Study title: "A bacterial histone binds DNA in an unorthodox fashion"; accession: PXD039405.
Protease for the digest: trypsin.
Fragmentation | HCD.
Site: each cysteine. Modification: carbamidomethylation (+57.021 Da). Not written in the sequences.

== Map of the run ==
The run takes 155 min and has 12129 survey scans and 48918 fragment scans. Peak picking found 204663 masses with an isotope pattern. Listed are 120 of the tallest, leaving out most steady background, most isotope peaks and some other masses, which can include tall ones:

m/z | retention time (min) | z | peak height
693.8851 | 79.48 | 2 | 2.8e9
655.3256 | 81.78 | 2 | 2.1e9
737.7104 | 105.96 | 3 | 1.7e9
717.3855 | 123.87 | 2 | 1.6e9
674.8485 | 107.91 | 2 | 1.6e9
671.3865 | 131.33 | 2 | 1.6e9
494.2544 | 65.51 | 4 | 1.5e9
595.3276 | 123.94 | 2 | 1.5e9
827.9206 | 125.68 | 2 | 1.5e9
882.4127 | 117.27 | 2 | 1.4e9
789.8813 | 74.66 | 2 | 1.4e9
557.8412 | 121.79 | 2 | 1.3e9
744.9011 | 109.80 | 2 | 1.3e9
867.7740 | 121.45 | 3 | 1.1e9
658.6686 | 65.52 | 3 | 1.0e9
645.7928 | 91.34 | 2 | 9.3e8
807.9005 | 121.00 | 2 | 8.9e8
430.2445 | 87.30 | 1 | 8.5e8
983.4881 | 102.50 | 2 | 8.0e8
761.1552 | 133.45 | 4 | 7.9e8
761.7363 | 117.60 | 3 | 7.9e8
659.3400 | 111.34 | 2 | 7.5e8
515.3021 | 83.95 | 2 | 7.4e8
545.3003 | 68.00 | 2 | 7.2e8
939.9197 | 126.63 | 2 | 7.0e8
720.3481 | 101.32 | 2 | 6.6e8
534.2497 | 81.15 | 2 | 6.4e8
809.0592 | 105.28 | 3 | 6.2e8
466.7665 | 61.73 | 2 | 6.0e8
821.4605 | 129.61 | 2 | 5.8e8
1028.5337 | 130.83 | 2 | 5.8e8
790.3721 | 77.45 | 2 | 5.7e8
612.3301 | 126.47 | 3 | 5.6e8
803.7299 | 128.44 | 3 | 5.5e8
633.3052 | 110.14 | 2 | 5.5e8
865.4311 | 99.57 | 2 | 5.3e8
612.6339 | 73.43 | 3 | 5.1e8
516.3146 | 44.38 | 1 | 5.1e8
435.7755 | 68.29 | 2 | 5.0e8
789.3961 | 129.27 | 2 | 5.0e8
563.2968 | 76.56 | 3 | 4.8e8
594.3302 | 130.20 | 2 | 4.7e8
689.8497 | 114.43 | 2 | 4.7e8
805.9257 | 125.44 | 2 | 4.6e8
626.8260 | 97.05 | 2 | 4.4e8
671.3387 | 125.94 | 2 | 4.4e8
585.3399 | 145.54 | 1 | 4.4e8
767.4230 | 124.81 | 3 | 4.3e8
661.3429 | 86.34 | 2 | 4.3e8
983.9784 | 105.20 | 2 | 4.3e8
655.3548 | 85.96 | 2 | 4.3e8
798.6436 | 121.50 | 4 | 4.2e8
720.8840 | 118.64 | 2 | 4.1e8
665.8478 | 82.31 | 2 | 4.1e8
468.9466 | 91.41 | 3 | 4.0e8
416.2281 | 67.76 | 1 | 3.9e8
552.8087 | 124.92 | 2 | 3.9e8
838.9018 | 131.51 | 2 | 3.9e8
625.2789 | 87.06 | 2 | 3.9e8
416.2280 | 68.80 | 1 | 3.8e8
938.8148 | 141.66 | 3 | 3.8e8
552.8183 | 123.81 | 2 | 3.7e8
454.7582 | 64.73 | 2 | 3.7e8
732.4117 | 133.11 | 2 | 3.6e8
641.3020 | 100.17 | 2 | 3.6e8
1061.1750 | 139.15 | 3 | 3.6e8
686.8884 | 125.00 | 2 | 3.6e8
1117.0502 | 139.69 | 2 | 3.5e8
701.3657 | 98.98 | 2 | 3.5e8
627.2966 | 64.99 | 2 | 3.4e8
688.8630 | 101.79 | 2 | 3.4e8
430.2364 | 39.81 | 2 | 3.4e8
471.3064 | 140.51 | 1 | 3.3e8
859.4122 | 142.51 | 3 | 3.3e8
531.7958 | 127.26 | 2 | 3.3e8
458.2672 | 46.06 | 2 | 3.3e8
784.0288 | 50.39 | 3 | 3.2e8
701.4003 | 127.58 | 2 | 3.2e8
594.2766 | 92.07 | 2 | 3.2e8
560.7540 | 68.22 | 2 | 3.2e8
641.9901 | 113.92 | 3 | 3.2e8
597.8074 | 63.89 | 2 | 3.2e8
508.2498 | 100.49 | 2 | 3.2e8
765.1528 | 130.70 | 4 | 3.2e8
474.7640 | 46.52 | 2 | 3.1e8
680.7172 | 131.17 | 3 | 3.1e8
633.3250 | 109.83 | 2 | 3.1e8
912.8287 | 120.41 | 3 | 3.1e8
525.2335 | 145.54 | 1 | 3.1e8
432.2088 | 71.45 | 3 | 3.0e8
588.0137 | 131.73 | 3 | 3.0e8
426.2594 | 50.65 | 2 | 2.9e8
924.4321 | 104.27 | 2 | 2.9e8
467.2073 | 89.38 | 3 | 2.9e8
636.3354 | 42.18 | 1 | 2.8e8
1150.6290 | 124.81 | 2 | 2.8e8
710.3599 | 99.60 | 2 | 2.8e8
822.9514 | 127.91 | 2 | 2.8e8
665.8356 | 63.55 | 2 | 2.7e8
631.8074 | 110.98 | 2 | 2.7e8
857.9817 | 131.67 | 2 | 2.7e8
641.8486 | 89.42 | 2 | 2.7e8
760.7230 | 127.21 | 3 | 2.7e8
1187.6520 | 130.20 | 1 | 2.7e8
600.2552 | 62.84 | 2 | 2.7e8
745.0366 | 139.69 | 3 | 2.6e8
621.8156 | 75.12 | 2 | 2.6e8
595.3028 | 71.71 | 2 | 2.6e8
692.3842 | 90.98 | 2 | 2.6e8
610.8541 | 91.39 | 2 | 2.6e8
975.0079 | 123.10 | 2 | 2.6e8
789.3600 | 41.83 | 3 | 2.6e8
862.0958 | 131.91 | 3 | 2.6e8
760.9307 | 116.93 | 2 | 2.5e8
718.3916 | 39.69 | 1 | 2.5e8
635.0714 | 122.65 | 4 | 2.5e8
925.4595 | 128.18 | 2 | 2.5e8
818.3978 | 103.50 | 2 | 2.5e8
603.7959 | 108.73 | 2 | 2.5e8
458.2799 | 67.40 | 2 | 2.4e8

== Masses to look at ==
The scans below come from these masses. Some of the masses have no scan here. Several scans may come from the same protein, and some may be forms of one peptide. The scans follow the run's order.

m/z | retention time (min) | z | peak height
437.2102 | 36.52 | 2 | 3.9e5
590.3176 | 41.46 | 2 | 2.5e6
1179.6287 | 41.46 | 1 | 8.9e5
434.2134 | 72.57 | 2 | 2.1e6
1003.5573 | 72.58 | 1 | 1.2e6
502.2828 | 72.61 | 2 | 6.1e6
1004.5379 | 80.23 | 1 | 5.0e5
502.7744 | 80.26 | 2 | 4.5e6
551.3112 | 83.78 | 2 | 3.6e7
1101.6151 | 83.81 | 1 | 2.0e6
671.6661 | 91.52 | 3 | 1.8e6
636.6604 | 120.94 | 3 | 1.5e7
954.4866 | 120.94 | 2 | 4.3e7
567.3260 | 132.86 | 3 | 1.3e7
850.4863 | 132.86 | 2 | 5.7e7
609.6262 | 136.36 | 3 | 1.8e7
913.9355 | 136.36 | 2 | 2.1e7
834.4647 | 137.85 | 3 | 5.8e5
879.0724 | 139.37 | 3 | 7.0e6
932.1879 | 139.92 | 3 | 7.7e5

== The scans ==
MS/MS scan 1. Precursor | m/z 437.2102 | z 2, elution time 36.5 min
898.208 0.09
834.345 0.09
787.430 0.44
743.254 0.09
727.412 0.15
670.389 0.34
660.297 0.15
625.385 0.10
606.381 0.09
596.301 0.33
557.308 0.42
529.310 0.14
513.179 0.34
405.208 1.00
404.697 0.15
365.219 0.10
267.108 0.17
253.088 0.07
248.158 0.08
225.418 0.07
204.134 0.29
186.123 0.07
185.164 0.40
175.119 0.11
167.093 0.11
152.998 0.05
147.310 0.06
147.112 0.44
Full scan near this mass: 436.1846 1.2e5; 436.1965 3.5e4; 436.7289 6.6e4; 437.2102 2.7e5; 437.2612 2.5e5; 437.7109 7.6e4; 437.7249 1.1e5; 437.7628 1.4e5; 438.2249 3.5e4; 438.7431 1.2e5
Annotated peaks: 147.112 y1; 513.179 b4; 267.108 b2; 248.158 y2
Best candidate: HEMDITK
ID confidence: leaning
Protein: Tetratricopeptide repeat protein (Bd1474, Q6MMZ5), if the peptide is right

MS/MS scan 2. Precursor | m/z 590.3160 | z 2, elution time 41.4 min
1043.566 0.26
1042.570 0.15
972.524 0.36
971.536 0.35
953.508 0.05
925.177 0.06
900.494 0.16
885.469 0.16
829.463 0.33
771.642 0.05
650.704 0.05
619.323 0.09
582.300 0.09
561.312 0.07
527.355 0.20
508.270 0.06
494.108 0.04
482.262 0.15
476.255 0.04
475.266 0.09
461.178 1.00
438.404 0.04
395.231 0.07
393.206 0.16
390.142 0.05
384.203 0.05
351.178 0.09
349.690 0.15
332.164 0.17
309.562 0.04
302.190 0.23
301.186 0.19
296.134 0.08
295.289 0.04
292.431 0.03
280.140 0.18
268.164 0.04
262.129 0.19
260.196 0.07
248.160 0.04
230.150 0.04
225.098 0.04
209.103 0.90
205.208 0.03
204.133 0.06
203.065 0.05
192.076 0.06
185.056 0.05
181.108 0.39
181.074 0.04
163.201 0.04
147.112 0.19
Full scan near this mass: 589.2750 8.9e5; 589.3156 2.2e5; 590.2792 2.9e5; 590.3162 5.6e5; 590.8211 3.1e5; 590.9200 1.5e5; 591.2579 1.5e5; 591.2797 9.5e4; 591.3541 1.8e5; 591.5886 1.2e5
Annotated peaks: 209.103 b2; 181.108 a2; 971.536 y9; 829.463 y7; 262.129 b3-H2O; 147.112 y1; 280.140 b3; 900.494 y8; 393.206 b8²⁺; 349.690 b7²⁺; 482.262 y4; 1042.570 y10; 351.178 b4; 619.323 y5; 582.300 internal PLHSF; 561.312 b6; 395.231 y3; 384.203 b8-H2O²⁺; 953.508 y9-H2O; 248.160 y2; 225.098 internal HS; 230.150 y2-H2O
Best candidate: HAAAPLHSFTK
ID confidence: confident
Protein: Thiol:disulfide interchange protein dsbA (dsbA, Q6MLA8)

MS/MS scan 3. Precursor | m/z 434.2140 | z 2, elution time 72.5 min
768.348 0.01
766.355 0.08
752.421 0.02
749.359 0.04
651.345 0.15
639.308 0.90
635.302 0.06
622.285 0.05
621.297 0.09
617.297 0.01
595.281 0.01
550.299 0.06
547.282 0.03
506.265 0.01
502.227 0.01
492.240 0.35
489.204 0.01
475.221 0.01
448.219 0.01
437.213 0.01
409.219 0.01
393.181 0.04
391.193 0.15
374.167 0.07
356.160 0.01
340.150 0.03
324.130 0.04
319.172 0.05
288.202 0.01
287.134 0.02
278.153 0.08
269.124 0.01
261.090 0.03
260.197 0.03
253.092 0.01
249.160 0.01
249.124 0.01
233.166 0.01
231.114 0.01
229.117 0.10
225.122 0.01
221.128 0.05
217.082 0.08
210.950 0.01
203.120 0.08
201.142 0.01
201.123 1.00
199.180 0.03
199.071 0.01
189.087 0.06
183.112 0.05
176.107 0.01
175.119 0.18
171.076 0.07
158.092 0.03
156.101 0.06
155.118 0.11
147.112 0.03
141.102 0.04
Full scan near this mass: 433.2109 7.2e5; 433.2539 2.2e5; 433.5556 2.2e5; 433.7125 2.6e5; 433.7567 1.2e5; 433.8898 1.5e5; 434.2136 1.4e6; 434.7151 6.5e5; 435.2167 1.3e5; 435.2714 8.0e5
Annotated peaks: 201.123 a2; 639.308 y5; 492.240 y4; 175.119 y1; 391.193 y3; 229.117 b2; 621.297 y5-H2O; 217.082 internal SE; 171.076 internal TS-H2O; 374.167 y3-NH3; 189.087 internal TS; 622.285 y5-NH3; 221.128 internal FT-CO; 158.092 y1-NH3; 287.134 y2-NH3; 231.114 internal FT-H2O; 249.124 internal FT; 199.071 internal SE-H2O
Best candidate: DIFTSER
ID confidence: fairly confident
Protein: Thiol:disulfide interchange protein dsbA (dsbA, Q6MLA8)

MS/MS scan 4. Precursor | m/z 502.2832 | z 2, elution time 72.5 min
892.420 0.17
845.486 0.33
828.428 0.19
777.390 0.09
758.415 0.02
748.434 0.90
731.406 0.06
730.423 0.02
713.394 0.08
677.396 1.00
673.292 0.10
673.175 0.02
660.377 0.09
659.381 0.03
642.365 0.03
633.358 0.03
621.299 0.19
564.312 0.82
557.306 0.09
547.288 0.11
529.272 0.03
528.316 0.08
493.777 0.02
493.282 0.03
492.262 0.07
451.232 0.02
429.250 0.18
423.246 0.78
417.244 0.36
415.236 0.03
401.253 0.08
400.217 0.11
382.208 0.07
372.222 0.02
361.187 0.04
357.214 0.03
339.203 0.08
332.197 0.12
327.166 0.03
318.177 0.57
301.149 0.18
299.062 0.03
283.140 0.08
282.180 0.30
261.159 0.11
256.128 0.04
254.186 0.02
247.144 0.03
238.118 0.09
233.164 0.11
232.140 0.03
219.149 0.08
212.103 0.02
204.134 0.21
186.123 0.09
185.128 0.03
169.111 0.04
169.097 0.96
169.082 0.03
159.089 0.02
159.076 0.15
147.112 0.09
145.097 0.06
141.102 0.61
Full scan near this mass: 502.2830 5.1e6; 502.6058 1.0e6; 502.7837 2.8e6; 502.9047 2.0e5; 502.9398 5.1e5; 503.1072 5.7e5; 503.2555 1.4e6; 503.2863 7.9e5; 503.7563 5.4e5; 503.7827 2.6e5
Annotated peaks: 677.396 y6; 169.097 internal PA; 748.434 y7; 564.312 y5; 423.246 y8²⁺; 141.102 internal PA-CO; 318.177 y3; 417.244 y4; 845.486 y8; 282.180 internal PAI; 204.134 y2; 429.250 internal PAIF; 301.149 y3-NH3; 159.076 b2; 332.197 internal AIF; 261.159 internal IF; 400.217 y4-NH3; 233.164 internal IF-CO; 547.288 y5-NH3; 147.112 y1; 186.123 y2-H2O; 238.118 b3-H2O; 219.149 internal FV-CO; 339.203 y6²⁺; 528.316 internal PAIFV; 731.406 y7-NH3; 361.187 internal FVN; 256.128 b3; 327.166 b4; 247.144 internal FV; 185.128 internal AI
Best candidate: GTPAIFVNGK
ID confidence: confident
Protein: Thiol:disulfide interchange protein dsbA (dsbA, Q6MLA8)

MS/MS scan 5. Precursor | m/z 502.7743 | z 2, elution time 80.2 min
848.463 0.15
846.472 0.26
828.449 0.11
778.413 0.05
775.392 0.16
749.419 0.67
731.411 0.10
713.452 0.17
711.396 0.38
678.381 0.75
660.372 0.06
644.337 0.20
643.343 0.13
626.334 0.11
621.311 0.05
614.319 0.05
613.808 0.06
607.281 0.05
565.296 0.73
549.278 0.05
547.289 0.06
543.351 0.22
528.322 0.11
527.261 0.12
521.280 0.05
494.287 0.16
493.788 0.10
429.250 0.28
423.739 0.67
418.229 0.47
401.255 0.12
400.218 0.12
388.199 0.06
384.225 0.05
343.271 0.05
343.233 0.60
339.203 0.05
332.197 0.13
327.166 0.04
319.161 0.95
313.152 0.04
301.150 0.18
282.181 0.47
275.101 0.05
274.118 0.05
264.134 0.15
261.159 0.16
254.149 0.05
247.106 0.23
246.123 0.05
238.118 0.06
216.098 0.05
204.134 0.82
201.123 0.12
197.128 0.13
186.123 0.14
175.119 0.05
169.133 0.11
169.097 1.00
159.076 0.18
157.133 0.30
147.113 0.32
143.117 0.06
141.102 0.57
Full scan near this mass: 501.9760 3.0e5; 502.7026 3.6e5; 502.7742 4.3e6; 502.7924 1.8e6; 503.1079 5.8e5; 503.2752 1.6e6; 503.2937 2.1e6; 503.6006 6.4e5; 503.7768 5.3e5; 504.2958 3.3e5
Relative to scan 4, the neutral mass is about 0.98 Da heavier. Shared peaks include that scan's b2, b4, y1 and y2. Shifted by that mass: scan 4's y3 to 319.161, y4 to 418.229, y5 to 565.296, y6 to 678.381, y7 to 749.419.
Annotated peaks: 169.097 internal PA; 319.161 y3; 204.134 y2; 678.381 y6; 565.296 y5; 423.739 y8²⁺; 749.419 y7; 141.102 internal PA-CO; 418.229 y4; 282.181 internal PAI; 147.113 y1; 429.250 internal PAIF; 846.472 y8; 301.150 y3-H2O; 159.076 b2; 261.159 internal IF; 186.123 y2-H2O; 643.343 internal PAIFVN[Deamidated]; 332.197 internal AIF; 400.218 y4-H2O; 238.118 b3-H2O; 327.166 b4
Best candidate: GTPAIFVN[Deamidated]GK
ID confidence: confident
Protein: Thiol:disulfide interchange protein dsbA (dsbA, Q6MLA8)

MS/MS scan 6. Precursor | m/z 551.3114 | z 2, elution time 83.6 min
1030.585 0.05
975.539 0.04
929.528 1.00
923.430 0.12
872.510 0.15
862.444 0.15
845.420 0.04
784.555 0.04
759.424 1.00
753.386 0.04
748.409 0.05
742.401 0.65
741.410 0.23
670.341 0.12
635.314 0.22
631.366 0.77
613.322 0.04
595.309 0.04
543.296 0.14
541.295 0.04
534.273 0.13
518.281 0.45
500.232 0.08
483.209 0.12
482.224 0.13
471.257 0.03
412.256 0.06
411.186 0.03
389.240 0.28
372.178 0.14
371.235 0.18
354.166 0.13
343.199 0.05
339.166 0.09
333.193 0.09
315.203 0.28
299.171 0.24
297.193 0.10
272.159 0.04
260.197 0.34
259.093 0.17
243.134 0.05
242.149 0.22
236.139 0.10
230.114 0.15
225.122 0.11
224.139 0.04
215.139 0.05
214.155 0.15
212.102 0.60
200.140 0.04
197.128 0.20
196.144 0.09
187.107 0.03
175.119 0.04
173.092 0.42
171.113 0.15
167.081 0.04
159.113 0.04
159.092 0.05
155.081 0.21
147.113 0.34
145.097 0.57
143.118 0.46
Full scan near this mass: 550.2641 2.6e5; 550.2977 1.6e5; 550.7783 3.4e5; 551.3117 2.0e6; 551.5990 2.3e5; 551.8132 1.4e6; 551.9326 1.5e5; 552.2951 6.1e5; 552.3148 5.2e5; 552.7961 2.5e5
Annotated peaks: 759.424 y6; 929.528 y8; 631.366 y5; 742.401 y6-NH3; 212.102 b3-H2O; 145.097 a2; 143.118 internal GI-CO; 518.281 y4; 173.092 b2; 260.197 y2; 147.113 y1; 315.203 a4; 389.240 y3; 299.171 internal GIQ; 741.410 y6-H2O; 242.149 internal IQ; 155.081 b2-H2O; 259.093 internal EE; 214.155 internal IQ-CO; 171.113 internal GI; 872.510 y7; 230.114 b3; 372.178 internal LEE; 354.166 internal LEE-H2O; 225.122 internal LE-H2O; 500.232 internal QLEE; 412.256 internal GIQL; 343.199 b4; 243.134 internal LE; 215.139 internal LE-CO; 1030.585 y9; 272.159 internal TGI; 471.257 b5
Best candidate: ATGIQLEELK
ID confidence: confident
Protein: Thiol:disulfide interchange protein dsbA (dsbA, Q6MLA8)

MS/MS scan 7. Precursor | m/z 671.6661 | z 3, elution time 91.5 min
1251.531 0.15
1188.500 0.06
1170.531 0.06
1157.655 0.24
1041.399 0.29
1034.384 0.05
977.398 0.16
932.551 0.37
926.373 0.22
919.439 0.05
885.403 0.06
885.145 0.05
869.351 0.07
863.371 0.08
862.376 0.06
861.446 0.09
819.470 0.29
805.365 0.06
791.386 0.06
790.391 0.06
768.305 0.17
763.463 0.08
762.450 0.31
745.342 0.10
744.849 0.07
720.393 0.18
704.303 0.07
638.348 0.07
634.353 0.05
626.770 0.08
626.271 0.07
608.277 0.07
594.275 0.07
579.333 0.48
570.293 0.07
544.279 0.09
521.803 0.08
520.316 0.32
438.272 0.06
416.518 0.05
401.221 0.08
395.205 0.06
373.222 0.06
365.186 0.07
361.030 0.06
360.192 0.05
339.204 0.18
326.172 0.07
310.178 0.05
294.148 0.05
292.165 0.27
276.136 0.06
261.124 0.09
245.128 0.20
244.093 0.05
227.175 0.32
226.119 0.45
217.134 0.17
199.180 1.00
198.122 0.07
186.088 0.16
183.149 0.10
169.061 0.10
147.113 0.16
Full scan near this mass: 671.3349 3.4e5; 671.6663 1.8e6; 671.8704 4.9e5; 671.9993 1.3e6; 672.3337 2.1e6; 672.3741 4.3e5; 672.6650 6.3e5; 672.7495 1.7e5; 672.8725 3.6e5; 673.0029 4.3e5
Annotated peaks: 199.180 a2; 227.175 b2; 762.450 b6; 1041.399 y9; 926.373 y8; 768.305 y6; 147.113 y1; 977.398 y9-CH4SO; 1251.531 y11; 626.770 y11²⁺ isotope; 869.351 y7; 570.293 internal PFPLD; 626.271 y11²⁺; 365.186 y3; 326.172 internal PLD; 704.303 y6-CH4SO; 608.277 y5; 594.275 y11-CH4SO²⁺; 373.222 b6-NH3²⁺; 862.376 y8-CH4SO; 885.403 y15-NH3²⁺; 276.136 y2-H2O; 294.148 y2
Best candidate: LIYKPFPLDGTCNEAM[Oxidation]K
ID confidence: confident
Protein: Thiol:disulfide interchange protein dsbA (dsbA, Q6MLA8)

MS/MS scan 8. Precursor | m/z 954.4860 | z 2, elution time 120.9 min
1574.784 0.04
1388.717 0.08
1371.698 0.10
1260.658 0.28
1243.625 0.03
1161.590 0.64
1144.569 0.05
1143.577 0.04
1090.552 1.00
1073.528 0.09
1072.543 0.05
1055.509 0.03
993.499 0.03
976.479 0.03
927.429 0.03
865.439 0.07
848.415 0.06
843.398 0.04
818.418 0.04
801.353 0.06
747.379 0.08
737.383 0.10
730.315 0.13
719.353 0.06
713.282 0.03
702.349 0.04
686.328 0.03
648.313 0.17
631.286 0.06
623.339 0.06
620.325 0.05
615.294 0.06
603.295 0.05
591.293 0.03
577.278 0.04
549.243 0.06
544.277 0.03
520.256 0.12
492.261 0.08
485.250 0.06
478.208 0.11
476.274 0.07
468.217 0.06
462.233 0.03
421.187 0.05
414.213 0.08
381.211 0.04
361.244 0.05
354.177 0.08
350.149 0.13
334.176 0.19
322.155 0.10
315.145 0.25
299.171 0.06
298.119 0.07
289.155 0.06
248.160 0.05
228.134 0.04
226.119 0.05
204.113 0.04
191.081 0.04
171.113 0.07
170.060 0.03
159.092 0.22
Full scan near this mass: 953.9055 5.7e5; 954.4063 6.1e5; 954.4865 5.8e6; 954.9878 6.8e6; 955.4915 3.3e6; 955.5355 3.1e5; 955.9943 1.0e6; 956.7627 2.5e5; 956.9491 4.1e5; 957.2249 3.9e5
Annotated peaks: 1090.552 y9; 1161.590 y10; 1260.658 y11; 315.145 internal WQ; 159.092 immonium W; 334.176 b3; 648.313 b5; 350.149 internal YW; 730.315 internal PQQNFD; 520.256 b4; 478.208 internal YWQ; 1371.698 y12-NH3; 737.383 y6; 322.155 internal YW-CO; 1073.528 y9-NH3; 414.213 internal WQV; 1388.717 y12; 354.177 internal PQQ; 747.379 b6; 492.261 a4; 865.439 y7; 171.113 b2; 476.274 y4; 848.415 y7-NH3; 623.339 y5; 485.250 internal WQVA; 549.243 internal AYWQ; 631.286 b5-NH3; 299.171 internal QVA; 468.217 internal PQQN; 1072.543 y9-H2O; 1144.569 y10-NH3; 248.160 y2; 226.119 internal PQ; 361.244 y3; 421.187 internal AYW; 818.418 b7; 1574.784 y13; 228.134 internal QV; 1143.577 y10-H2O; 577.278 internal YWQV; 976.479 y8-NH3; 993.499 y8; 1243.625 y11-NH3
Best candidate: VAYWQVAPQQNFDLTK
ID confidence: confident
Protein: Thiol:disulfide interchange protein dsbA (dsbA, Q6MLA8)

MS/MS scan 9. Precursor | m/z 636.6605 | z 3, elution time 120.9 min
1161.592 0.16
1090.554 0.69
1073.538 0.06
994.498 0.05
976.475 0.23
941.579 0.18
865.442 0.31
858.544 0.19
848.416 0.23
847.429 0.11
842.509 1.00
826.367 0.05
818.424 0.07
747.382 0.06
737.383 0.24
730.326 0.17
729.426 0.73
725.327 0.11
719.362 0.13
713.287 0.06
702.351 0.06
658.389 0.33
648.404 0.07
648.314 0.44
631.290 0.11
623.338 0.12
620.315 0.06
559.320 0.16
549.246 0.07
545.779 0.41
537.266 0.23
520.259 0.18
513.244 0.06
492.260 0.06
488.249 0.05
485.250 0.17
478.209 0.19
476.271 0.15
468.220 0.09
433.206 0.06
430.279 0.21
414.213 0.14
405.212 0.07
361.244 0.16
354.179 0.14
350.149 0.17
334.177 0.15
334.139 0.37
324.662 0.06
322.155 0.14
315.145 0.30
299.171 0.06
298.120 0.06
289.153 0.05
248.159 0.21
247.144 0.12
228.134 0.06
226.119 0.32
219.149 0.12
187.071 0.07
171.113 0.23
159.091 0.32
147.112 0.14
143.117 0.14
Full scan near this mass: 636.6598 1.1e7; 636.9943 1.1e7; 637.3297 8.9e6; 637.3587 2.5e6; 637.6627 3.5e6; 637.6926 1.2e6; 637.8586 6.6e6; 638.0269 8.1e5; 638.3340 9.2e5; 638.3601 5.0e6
Same neutral mass as scan 8, in a different charge state and at about the same time. The peaks in common include scan 8's y2, y3, y4, y5, y6, y7, y9 and y10.
Annotated peaks: 1090.554 y9; 648.314 b5; 545.779 y9²⁺; 226.119 internal PQ; 159.091 immonium W; 865.442 y7; 315.145 internal WQ; 737.383 y6; 848.416 y7-NH3; 171.113 b2; 976.475 y8-NH3; 537.266 y9-NH3²⁺; 248.159 y2; 478.209 internal YWQ; 520.259 b4; 485.250 internal WQVA; 350.149 internal YW; 361.244 y3; 1161.592 y10; 476.271 y4; 334.177 b3; 147.112 y1; 354.179 internal PQQ; 143.117 a2; 414.213 internal WQV; 322.155 internal YW-CO; 623.338 y5; 631.290 b5-NH3; 847.429 y7-H2O; 468.220 internal PQQN; 549.246 internal AYWQ; 818.424 b7; 299.171 internal QVA; 492.260 a4; 620.315 a5; 228.134 internal QV; 747.382 b6; 488.249 y8-H2O²⁺
Best candidate: VAYWQVAPQQNFDLTK
ID confidence: confident
Protein: Thiol:disulfide interchange protein dsbA (dsbA, Q6MLA8)
Looks chimeric with: FDLHPDPTKPLVALAFK/3 at m/z 637.03, with 513.244 b4; 648.404 y6; 725.327 b6; 858.544 y8

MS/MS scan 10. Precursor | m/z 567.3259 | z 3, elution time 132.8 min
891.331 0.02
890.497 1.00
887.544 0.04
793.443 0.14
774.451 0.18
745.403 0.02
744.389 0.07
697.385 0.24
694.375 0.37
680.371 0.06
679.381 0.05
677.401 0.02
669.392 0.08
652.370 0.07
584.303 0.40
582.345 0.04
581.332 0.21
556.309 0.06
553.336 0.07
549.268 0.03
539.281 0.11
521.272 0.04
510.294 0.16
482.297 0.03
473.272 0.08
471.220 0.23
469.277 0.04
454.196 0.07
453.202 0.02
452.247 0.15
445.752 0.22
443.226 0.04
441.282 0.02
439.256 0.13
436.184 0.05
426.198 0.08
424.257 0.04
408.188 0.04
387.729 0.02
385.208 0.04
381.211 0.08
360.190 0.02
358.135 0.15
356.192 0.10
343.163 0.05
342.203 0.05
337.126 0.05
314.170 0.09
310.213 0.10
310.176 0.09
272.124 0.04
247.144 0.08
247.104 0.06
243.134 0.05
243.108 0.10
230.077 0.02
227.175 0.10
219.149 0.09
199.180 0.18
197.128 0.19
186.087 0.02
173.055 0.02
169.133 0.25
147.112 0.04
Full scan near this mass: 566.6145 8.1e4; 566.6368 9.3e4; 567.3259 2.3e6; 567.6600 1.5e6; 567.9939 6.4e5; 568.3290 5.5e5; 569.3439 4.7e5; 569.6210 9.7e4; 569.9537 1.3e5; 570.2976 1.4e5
Annotated peaks: 890.497 y8; 584.303 b6; 694.375 y6; 169.133 internal PV-CO; 697.385 b7; 445.752 y8²⁺; 197.128 internal PV; 199.180 a2; 510.294 internal PVLEA; 452.247 y4; 358.135 internal DGGQ; 793.443 y7; 439.256 internal PVLE; 227.175 b2; 356.192 internal GGQL; 310.213 internal IPV; 243.108 internal GGQ; 310.176 y2; 314.170 internal LEA; 669.392 a7; 381.211 y3; 556.309 a6; 243.134 internal LE; 679.381 b7-H2O; 342.203 b3; 343.163 internal LDGG; 147.112 y1; 272.124 internal EAA; 385.208 internal LEAA; 186.087 internal GQ; 230.077 internal DGG; 173.055 internal DG
Best candidate: LLDGGQLIPVLEAAYK
ID confidence: confident
Protein: Thiol:disulfide interchange protein dsbA (dsbA, Q6MLA8)

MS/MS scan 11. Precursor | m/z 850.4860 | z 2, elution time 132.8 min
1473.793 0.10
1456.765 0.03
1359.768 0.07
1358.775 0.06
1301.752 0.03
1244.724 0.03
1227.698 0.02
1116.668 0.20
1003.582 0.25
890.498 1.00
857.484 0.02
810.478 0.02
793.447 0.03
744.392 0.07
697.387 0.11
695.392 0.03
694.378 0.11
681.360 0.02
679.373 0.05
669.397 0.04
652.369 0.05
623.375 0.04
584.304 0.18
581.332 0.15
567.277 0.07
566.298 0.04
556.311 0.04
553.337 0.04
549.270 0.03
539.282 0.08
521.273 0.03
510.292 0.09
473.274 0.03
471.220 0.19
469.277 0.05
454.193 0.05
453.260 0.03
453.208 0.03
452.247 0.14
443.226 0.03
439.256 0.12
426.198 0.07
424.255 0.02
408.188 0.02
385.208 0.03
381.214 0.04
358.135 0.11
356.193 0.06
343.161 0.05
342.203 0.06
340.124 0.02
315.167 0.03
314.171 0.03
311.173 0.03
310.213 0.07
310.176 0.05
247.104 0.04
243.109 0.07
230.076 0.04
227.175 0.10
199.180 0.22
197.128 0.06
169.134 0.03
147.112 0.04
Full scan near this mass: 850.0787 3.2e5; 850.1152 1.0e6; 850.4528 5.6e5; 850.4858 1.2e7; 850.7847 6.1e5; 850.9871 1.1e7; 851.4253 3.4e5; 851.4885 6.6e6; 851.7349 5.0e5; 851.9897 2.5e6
Same neutral mass as scan 10, in a different charge state and at about the same time. The peaks in common include that scan's b7, y1, y2, y3, y4, y6, y7 and y8.
Annotated peaks: 890.498 y8; 1003.582 y9; 199.180 a2; 1116.668 y10; 584.304 b6; 581.332 internal PVLEAA; 452.247 y4; 439.256 internal PVLE; 697.387 b7; 358.135 internal DGGQ; 694.378 y6; 1473.793 y14; 227.175 b2; 510.292 internal PVLEA; 310.213 internal IPV; 567.277 b6-NH3; 243.109 internal GGQ; 1359.768 y13 isotope; 1358.775 y13; 342.203 b3; 356.193 internal GGQL; 197.128 internal PV; 679.373 b7-H2O; 343.161 internal LDGG; 310.176 y2; 566.298 b6-H2O; 556.311 a6; 230.076 internal DGG; 381.214 y3; 147.112 y1; 669.397 a7; 1301.752 y12; 169.134 internal PV-CO; 1244.724 y11; 385.208 internal LEAA; 1456.765 y14-NH3; 314.171 internal LEA; 793.447 y7; 810.478 b8; 1227.698 y11-NH3
Best candidate: LLDGGQLIPVLEAAYK
ID confidence: confident
Protein: Thiol:disulfide interchange protein dsbA (dsbA, Q6MLA8)

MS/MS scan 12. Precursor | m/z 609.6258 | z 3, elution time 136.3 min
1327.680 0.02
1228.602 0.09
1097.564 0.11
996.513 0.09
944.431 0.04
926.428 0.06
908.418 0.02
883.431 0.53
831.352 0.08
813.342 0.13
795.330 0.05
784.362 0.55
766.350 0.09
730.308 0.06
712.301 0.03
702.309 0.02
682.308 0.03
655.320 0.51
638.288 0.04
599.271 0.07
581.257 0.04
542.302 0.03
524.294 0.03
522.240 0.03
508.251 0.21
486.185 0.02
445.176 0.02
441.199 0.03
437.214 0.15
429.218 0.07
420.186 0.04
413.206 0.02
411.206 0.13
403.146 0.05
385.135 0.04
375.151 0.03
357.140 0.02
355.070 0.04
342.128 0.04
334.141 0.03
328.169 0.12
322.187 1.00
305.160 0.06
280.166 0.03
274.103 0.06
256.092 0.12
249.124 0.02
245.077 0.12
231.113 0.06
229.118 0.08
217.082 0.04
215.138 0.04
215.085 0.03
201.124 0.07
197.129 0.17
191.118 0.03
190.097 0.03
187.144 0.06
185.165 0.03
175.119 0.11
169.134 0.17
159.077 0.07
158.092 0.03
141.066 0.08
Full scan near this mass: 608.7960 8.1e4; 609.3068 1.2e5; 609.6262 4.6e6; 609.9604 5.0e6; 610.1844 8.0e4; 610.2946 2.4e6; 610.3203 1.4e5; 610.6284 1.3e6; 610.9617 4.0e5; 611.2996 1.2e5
Annotated peaks: 322.187 y2; 784.362 y6; 883.431 y7; 655.320 y5; 508.251 y4; 169.134 internal PV-CO; 197.129 internal PV; 437.214 y3; 813.342 b8-H2O; 245.077 internal DE; 256.092 b3-H2O; 328.169 internal PVM; 175.119 y1; 1097.564 y9; 766.350 y6-H2O; 996.513 y8; 1228.602 y10; 141.066 b2-H2O; 831.352 b8; 229.118 internal VE; 599.271 b6; 201.124 internal VE-CO; 159.077 b2; 429.218 internal PVMT; 926.428 b9-H2O; 305.160 y2-NH3; 730.308 b7; 274.103 b3; 187.144 internal TI-CO; 403.146 b4; 581.257 b6-H2O; 217.082 internal TD; 385.135 b4-H2O; 342.128 internal DEP; 215.138 internal TI; 944.431 b9; 420.186 y3-NH3; 638.288 y5-NH3; 375.151 a4; 158.092 y1-NH3; 441.199 internal DEPV; 712.301 b7-H2O; 542.302 internal PVMTI; 334.141 internal FAD; 1327.680 y11; 702.309 a7
Best candidate: GTDEPVMTIVEFADFR
ID confidence: confident
Protein: Thiol:disulfide interchange protein dsbA (dsbA, Q6MLA8)

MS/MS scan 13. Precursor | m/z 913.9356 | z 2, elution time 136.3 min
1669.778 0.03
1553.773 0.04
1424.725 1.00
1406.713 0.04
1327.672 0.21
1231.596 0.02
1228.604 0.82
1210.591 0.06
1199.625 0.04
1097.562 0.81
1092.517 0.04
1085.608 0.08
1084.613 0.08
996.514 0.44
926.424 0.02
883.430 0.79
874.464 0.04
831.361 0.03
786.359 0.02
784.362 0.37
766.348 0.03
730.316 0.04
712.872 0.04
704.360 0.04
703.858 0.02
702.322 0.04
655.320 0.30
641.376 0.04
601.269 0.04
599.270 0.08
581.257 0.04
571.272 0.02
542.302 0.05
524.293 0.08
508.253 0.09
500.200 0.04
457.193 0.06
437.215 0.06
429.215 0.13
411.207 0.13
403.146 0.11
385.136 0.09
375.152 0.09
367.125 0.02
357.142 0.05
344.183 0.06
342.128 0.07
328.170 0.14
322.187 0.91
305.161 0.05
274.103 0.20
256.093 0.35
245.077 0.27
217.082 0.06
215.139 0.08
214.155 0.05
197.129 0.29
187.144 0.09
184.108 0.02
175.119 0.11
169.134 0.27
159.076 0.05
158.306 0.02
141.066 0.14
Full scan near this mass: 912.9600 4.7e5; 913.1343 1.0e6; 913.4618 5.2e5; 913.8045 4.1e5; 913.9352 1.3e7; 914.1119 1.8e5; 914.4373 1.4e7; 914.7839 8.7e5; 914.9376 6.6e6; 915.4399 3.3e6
Same neutral mass as scan 12, in a different charge state and at about the same time. Shared peaks include that scan's y4, y5, y6, y7, y8, y9, y10 and y11.
Annotated peaks: 1424.725 y12; 322.187 y2; 1228.604 y10; 1097.562 y9; 883.430 y7; 996.514 y8; 784.362 y6; 256.093 b3-H2O; 655.320 y5; 197.129 internal PV; 169.134 internal PV-CO; 245.077 internal DE; 1327.672 y11; 274.103 b3; 141.066 b2-H2O; 328.170 internal PVM; 429.215 internal PVMT; 403.146 b4; 175.119 y1; 508.253 y4; 187.144 internal TI-CO; 375.152 a4; 385.136 b4-H2O; 215.139 internal TI; 599.270 b6; 342.128 internal DEP; 217.082 internal TD; 437.215 y3; 1210.591 y10-H2O; 542.302 internal PVMTI; 159.076 b2; 305.161 y2-NH3; 1406.713 y12-H2O; 581.257 b6-H2O; 712.872 y12²⁺; 500.200 b5; 1553.773 y13; 831.361 b8; 766.348 y6-H2O; 571.272 a6; 926.424 b9-H2O; 703.858 y12-H2O²⁺
Best candidate: GTDEPVMTIVEFADFR
ID confidence: confident
Protein: Thiol:disulfide interchange protein dsbA (dsbA, Q6MLA8)

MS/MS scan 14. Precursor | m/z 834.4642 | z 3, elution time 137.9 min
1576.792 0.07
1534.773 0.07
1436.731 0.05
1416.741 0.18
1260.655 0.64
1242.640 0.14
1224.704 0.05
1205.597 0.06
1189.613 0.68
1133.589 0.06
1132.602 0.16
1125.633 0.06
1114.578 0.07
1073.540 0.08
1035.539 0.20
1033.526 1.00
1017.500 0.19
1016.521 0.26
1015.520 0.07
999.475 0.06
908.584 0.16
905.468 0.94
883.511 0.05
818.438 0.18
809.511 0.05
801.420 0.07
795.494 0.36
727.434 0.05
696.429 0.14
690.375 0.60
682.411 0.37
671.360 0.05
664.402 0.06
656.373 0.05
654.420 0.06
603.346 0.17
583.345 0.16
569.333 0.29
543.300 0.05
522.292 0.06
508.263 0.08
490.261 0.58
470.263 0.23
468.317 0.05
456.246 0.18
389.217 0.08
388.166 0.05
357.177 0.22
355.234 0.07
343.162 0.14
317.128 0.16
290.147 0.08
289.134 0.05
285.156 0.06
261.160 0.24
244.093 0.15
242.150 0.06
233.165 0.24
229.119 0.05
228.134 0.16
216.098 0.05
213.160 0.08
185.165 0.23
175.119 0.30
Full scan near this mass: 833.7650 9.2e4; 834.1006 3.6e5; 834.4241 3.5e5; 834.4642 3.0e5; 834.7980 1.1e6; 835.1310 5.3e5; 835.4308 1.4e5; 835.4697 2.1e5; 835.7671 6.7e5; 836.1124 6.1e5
Annotated peaks: 1033.526 y9; 905.468 y8; 1189.613 y11; 1260.655 y12; 690.375 y6; 490.261 y4; 175.119 y1; 1016.521 y9-H2O isotope; 185.165 a2; 818.438 y7; 1416.741 y14; 603.346 y5; 317.128 internal CGV; 1132.602 y10; 228.134 internal VQ; 1242.640 y12-H2O; 389.217 y3; 290.147 y2; 213.160 b2; 508.263 y9-H2O²⁺; 1015.520 y9-H2O; 1114.578 y10-H2O; 285.156 internal GVQ; 216.098 internal QS; 671.360 y13-H2O²⁺; 388.166 internal CGVA; 229.119 internal LD
Best candidate: VLDSAILVLCGVAGVQSQSITVDR via the M+1 peak
ID confidence: fairly confident
Protein: Elongation factor G (fusA, Q8F983, Leptospira interrogans)

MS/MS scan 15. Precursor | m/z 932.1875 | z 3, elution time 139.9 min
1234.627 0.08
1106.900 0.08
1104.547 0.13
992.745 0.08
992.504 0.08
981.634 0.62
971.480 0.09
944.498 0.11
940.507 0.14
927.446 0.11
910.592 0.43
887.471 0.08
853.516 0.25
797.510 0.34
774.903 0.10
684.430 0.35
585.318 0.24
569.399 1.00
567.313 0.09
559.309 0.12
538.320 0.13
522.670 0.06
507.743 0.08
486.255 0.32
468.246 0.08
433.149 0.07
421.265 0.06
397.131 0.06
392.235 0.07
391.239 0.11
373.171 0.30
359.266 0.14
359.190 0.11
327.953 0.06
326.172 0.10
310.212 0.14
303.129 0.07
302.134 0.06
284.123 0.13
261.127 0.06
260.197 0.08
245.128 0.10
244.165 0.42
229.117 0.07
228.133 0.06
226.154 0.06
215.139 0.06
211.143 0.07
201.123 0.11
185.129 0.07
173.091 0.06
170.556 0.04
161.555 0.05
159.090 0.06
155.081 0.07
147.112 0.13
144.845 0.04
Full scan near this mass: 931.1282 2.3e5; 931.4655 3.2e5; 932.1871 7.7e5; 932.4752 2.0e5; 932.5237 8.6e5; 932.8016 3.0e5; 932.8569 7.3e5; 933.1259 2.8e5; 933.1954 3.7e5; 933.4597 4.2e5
Annotated peaks: 569.399 y5; 981.634 y9; 910.592 y8; 684.430 y6; 797.510 y7; 486.255 b5; 373.171 b4; 585.318 b6; 359.266 y3; 940.507 b9; 310.212 internal PLV; 147.112 y1; 284.123 b3-H2O; 201.123 internal DI-CO; 326.172 internal IDP; 567.313 b6-H2O; 260.197 y2; 468.246 b5-H2O; 211.143 internal PL; 185.129 internal AL; 155.081 b2-H2O; 229.117 internal DI; 302.134 b3; 215.139 internal TL; 173.091 b2
Best candidate: ATEALVQNINTLETSDIALIDPLVIK
ID confidence: confident
Protein: Tetratricopeptide repeat protein (Bd1474, Q6MMZ5)
Looks chimeric with: AVGPYSQAIQIGDMLFCSGQISIDPK/3 at m/z 932.46, with 228.133 b3; 244.165 y2; 359.190 y3; 559.309 y5; 944.498 y9

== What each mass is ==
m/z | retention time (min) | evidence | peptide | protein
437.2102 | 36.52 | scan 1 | HEMDITK (uncertain) | Tetratricopeptide repeat protein (Q6MMZ5), if the peptide is right
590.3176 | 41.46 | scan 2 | HAAAPLHSFTK | dsbA
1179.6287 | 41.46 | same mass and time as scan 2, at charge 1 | HAAAPLHSFTK | dsbA
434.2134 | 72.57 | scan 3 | DIFTSER | dsbA
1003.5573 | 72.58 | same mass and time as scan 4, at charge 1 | GTPAIFVNGK | dsbA
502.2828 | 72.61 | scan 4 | GTPAIFVNGK | dsbA
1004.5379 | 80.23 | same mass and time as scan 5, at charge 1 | GTPAIFVN[Deamidated]GK | dsbA
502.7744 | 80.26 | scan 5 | GTPAIFVN[Deamidated]GK | dsbA
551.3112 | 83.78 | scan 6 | ATGIQLEELK | dsbA
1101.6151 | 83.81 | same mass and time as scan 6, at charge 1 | ATGIQLEELK | dsbA
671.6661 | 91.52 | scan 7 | LIYKPFPLDGTCNEAM[Oxidation]K | dsbA
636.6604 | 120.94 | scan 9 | VAYWQVAPQQNFDLTK | dsbA
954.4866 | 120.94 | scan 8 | VAYWQVAPQQNFDLTK | dsbA
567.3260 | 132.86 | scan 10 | LLDGGQLIPVLEAAYK | dsbA
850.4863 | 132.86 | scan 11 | LLDGGQLIPVLEAAYK | dsbA
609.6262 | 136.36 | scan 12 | GTDEPVMTIVEFADFR | dsbA
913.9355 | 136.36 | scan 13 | GTDEPVMTIVEFADFR | dsbA
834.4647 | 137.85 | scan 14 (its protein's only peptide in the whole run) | VLDSAILVLCGVAGVQSQSITVDR via the M+1 peak | fusA (rests on one peptide)
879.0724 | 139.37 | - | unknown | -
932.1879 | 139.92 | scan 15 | ATEALVQNINTLETSDIALIDPLVIK | Tetratricopeptide repeat protein (Q6MMZ5)

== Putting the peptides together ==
- Scans 2, 3, 4, 5, 6, 7, 8, 9, 10, 11, 12 and 13: 8 peptides of Thiol:disulfide interchange protein dsbA (dsbA, Q6MLA8). These scans cover residues 164-170, 207-222, 229-244, 250-260, 267-283, 338-347 and 373-398 of its 402 residues.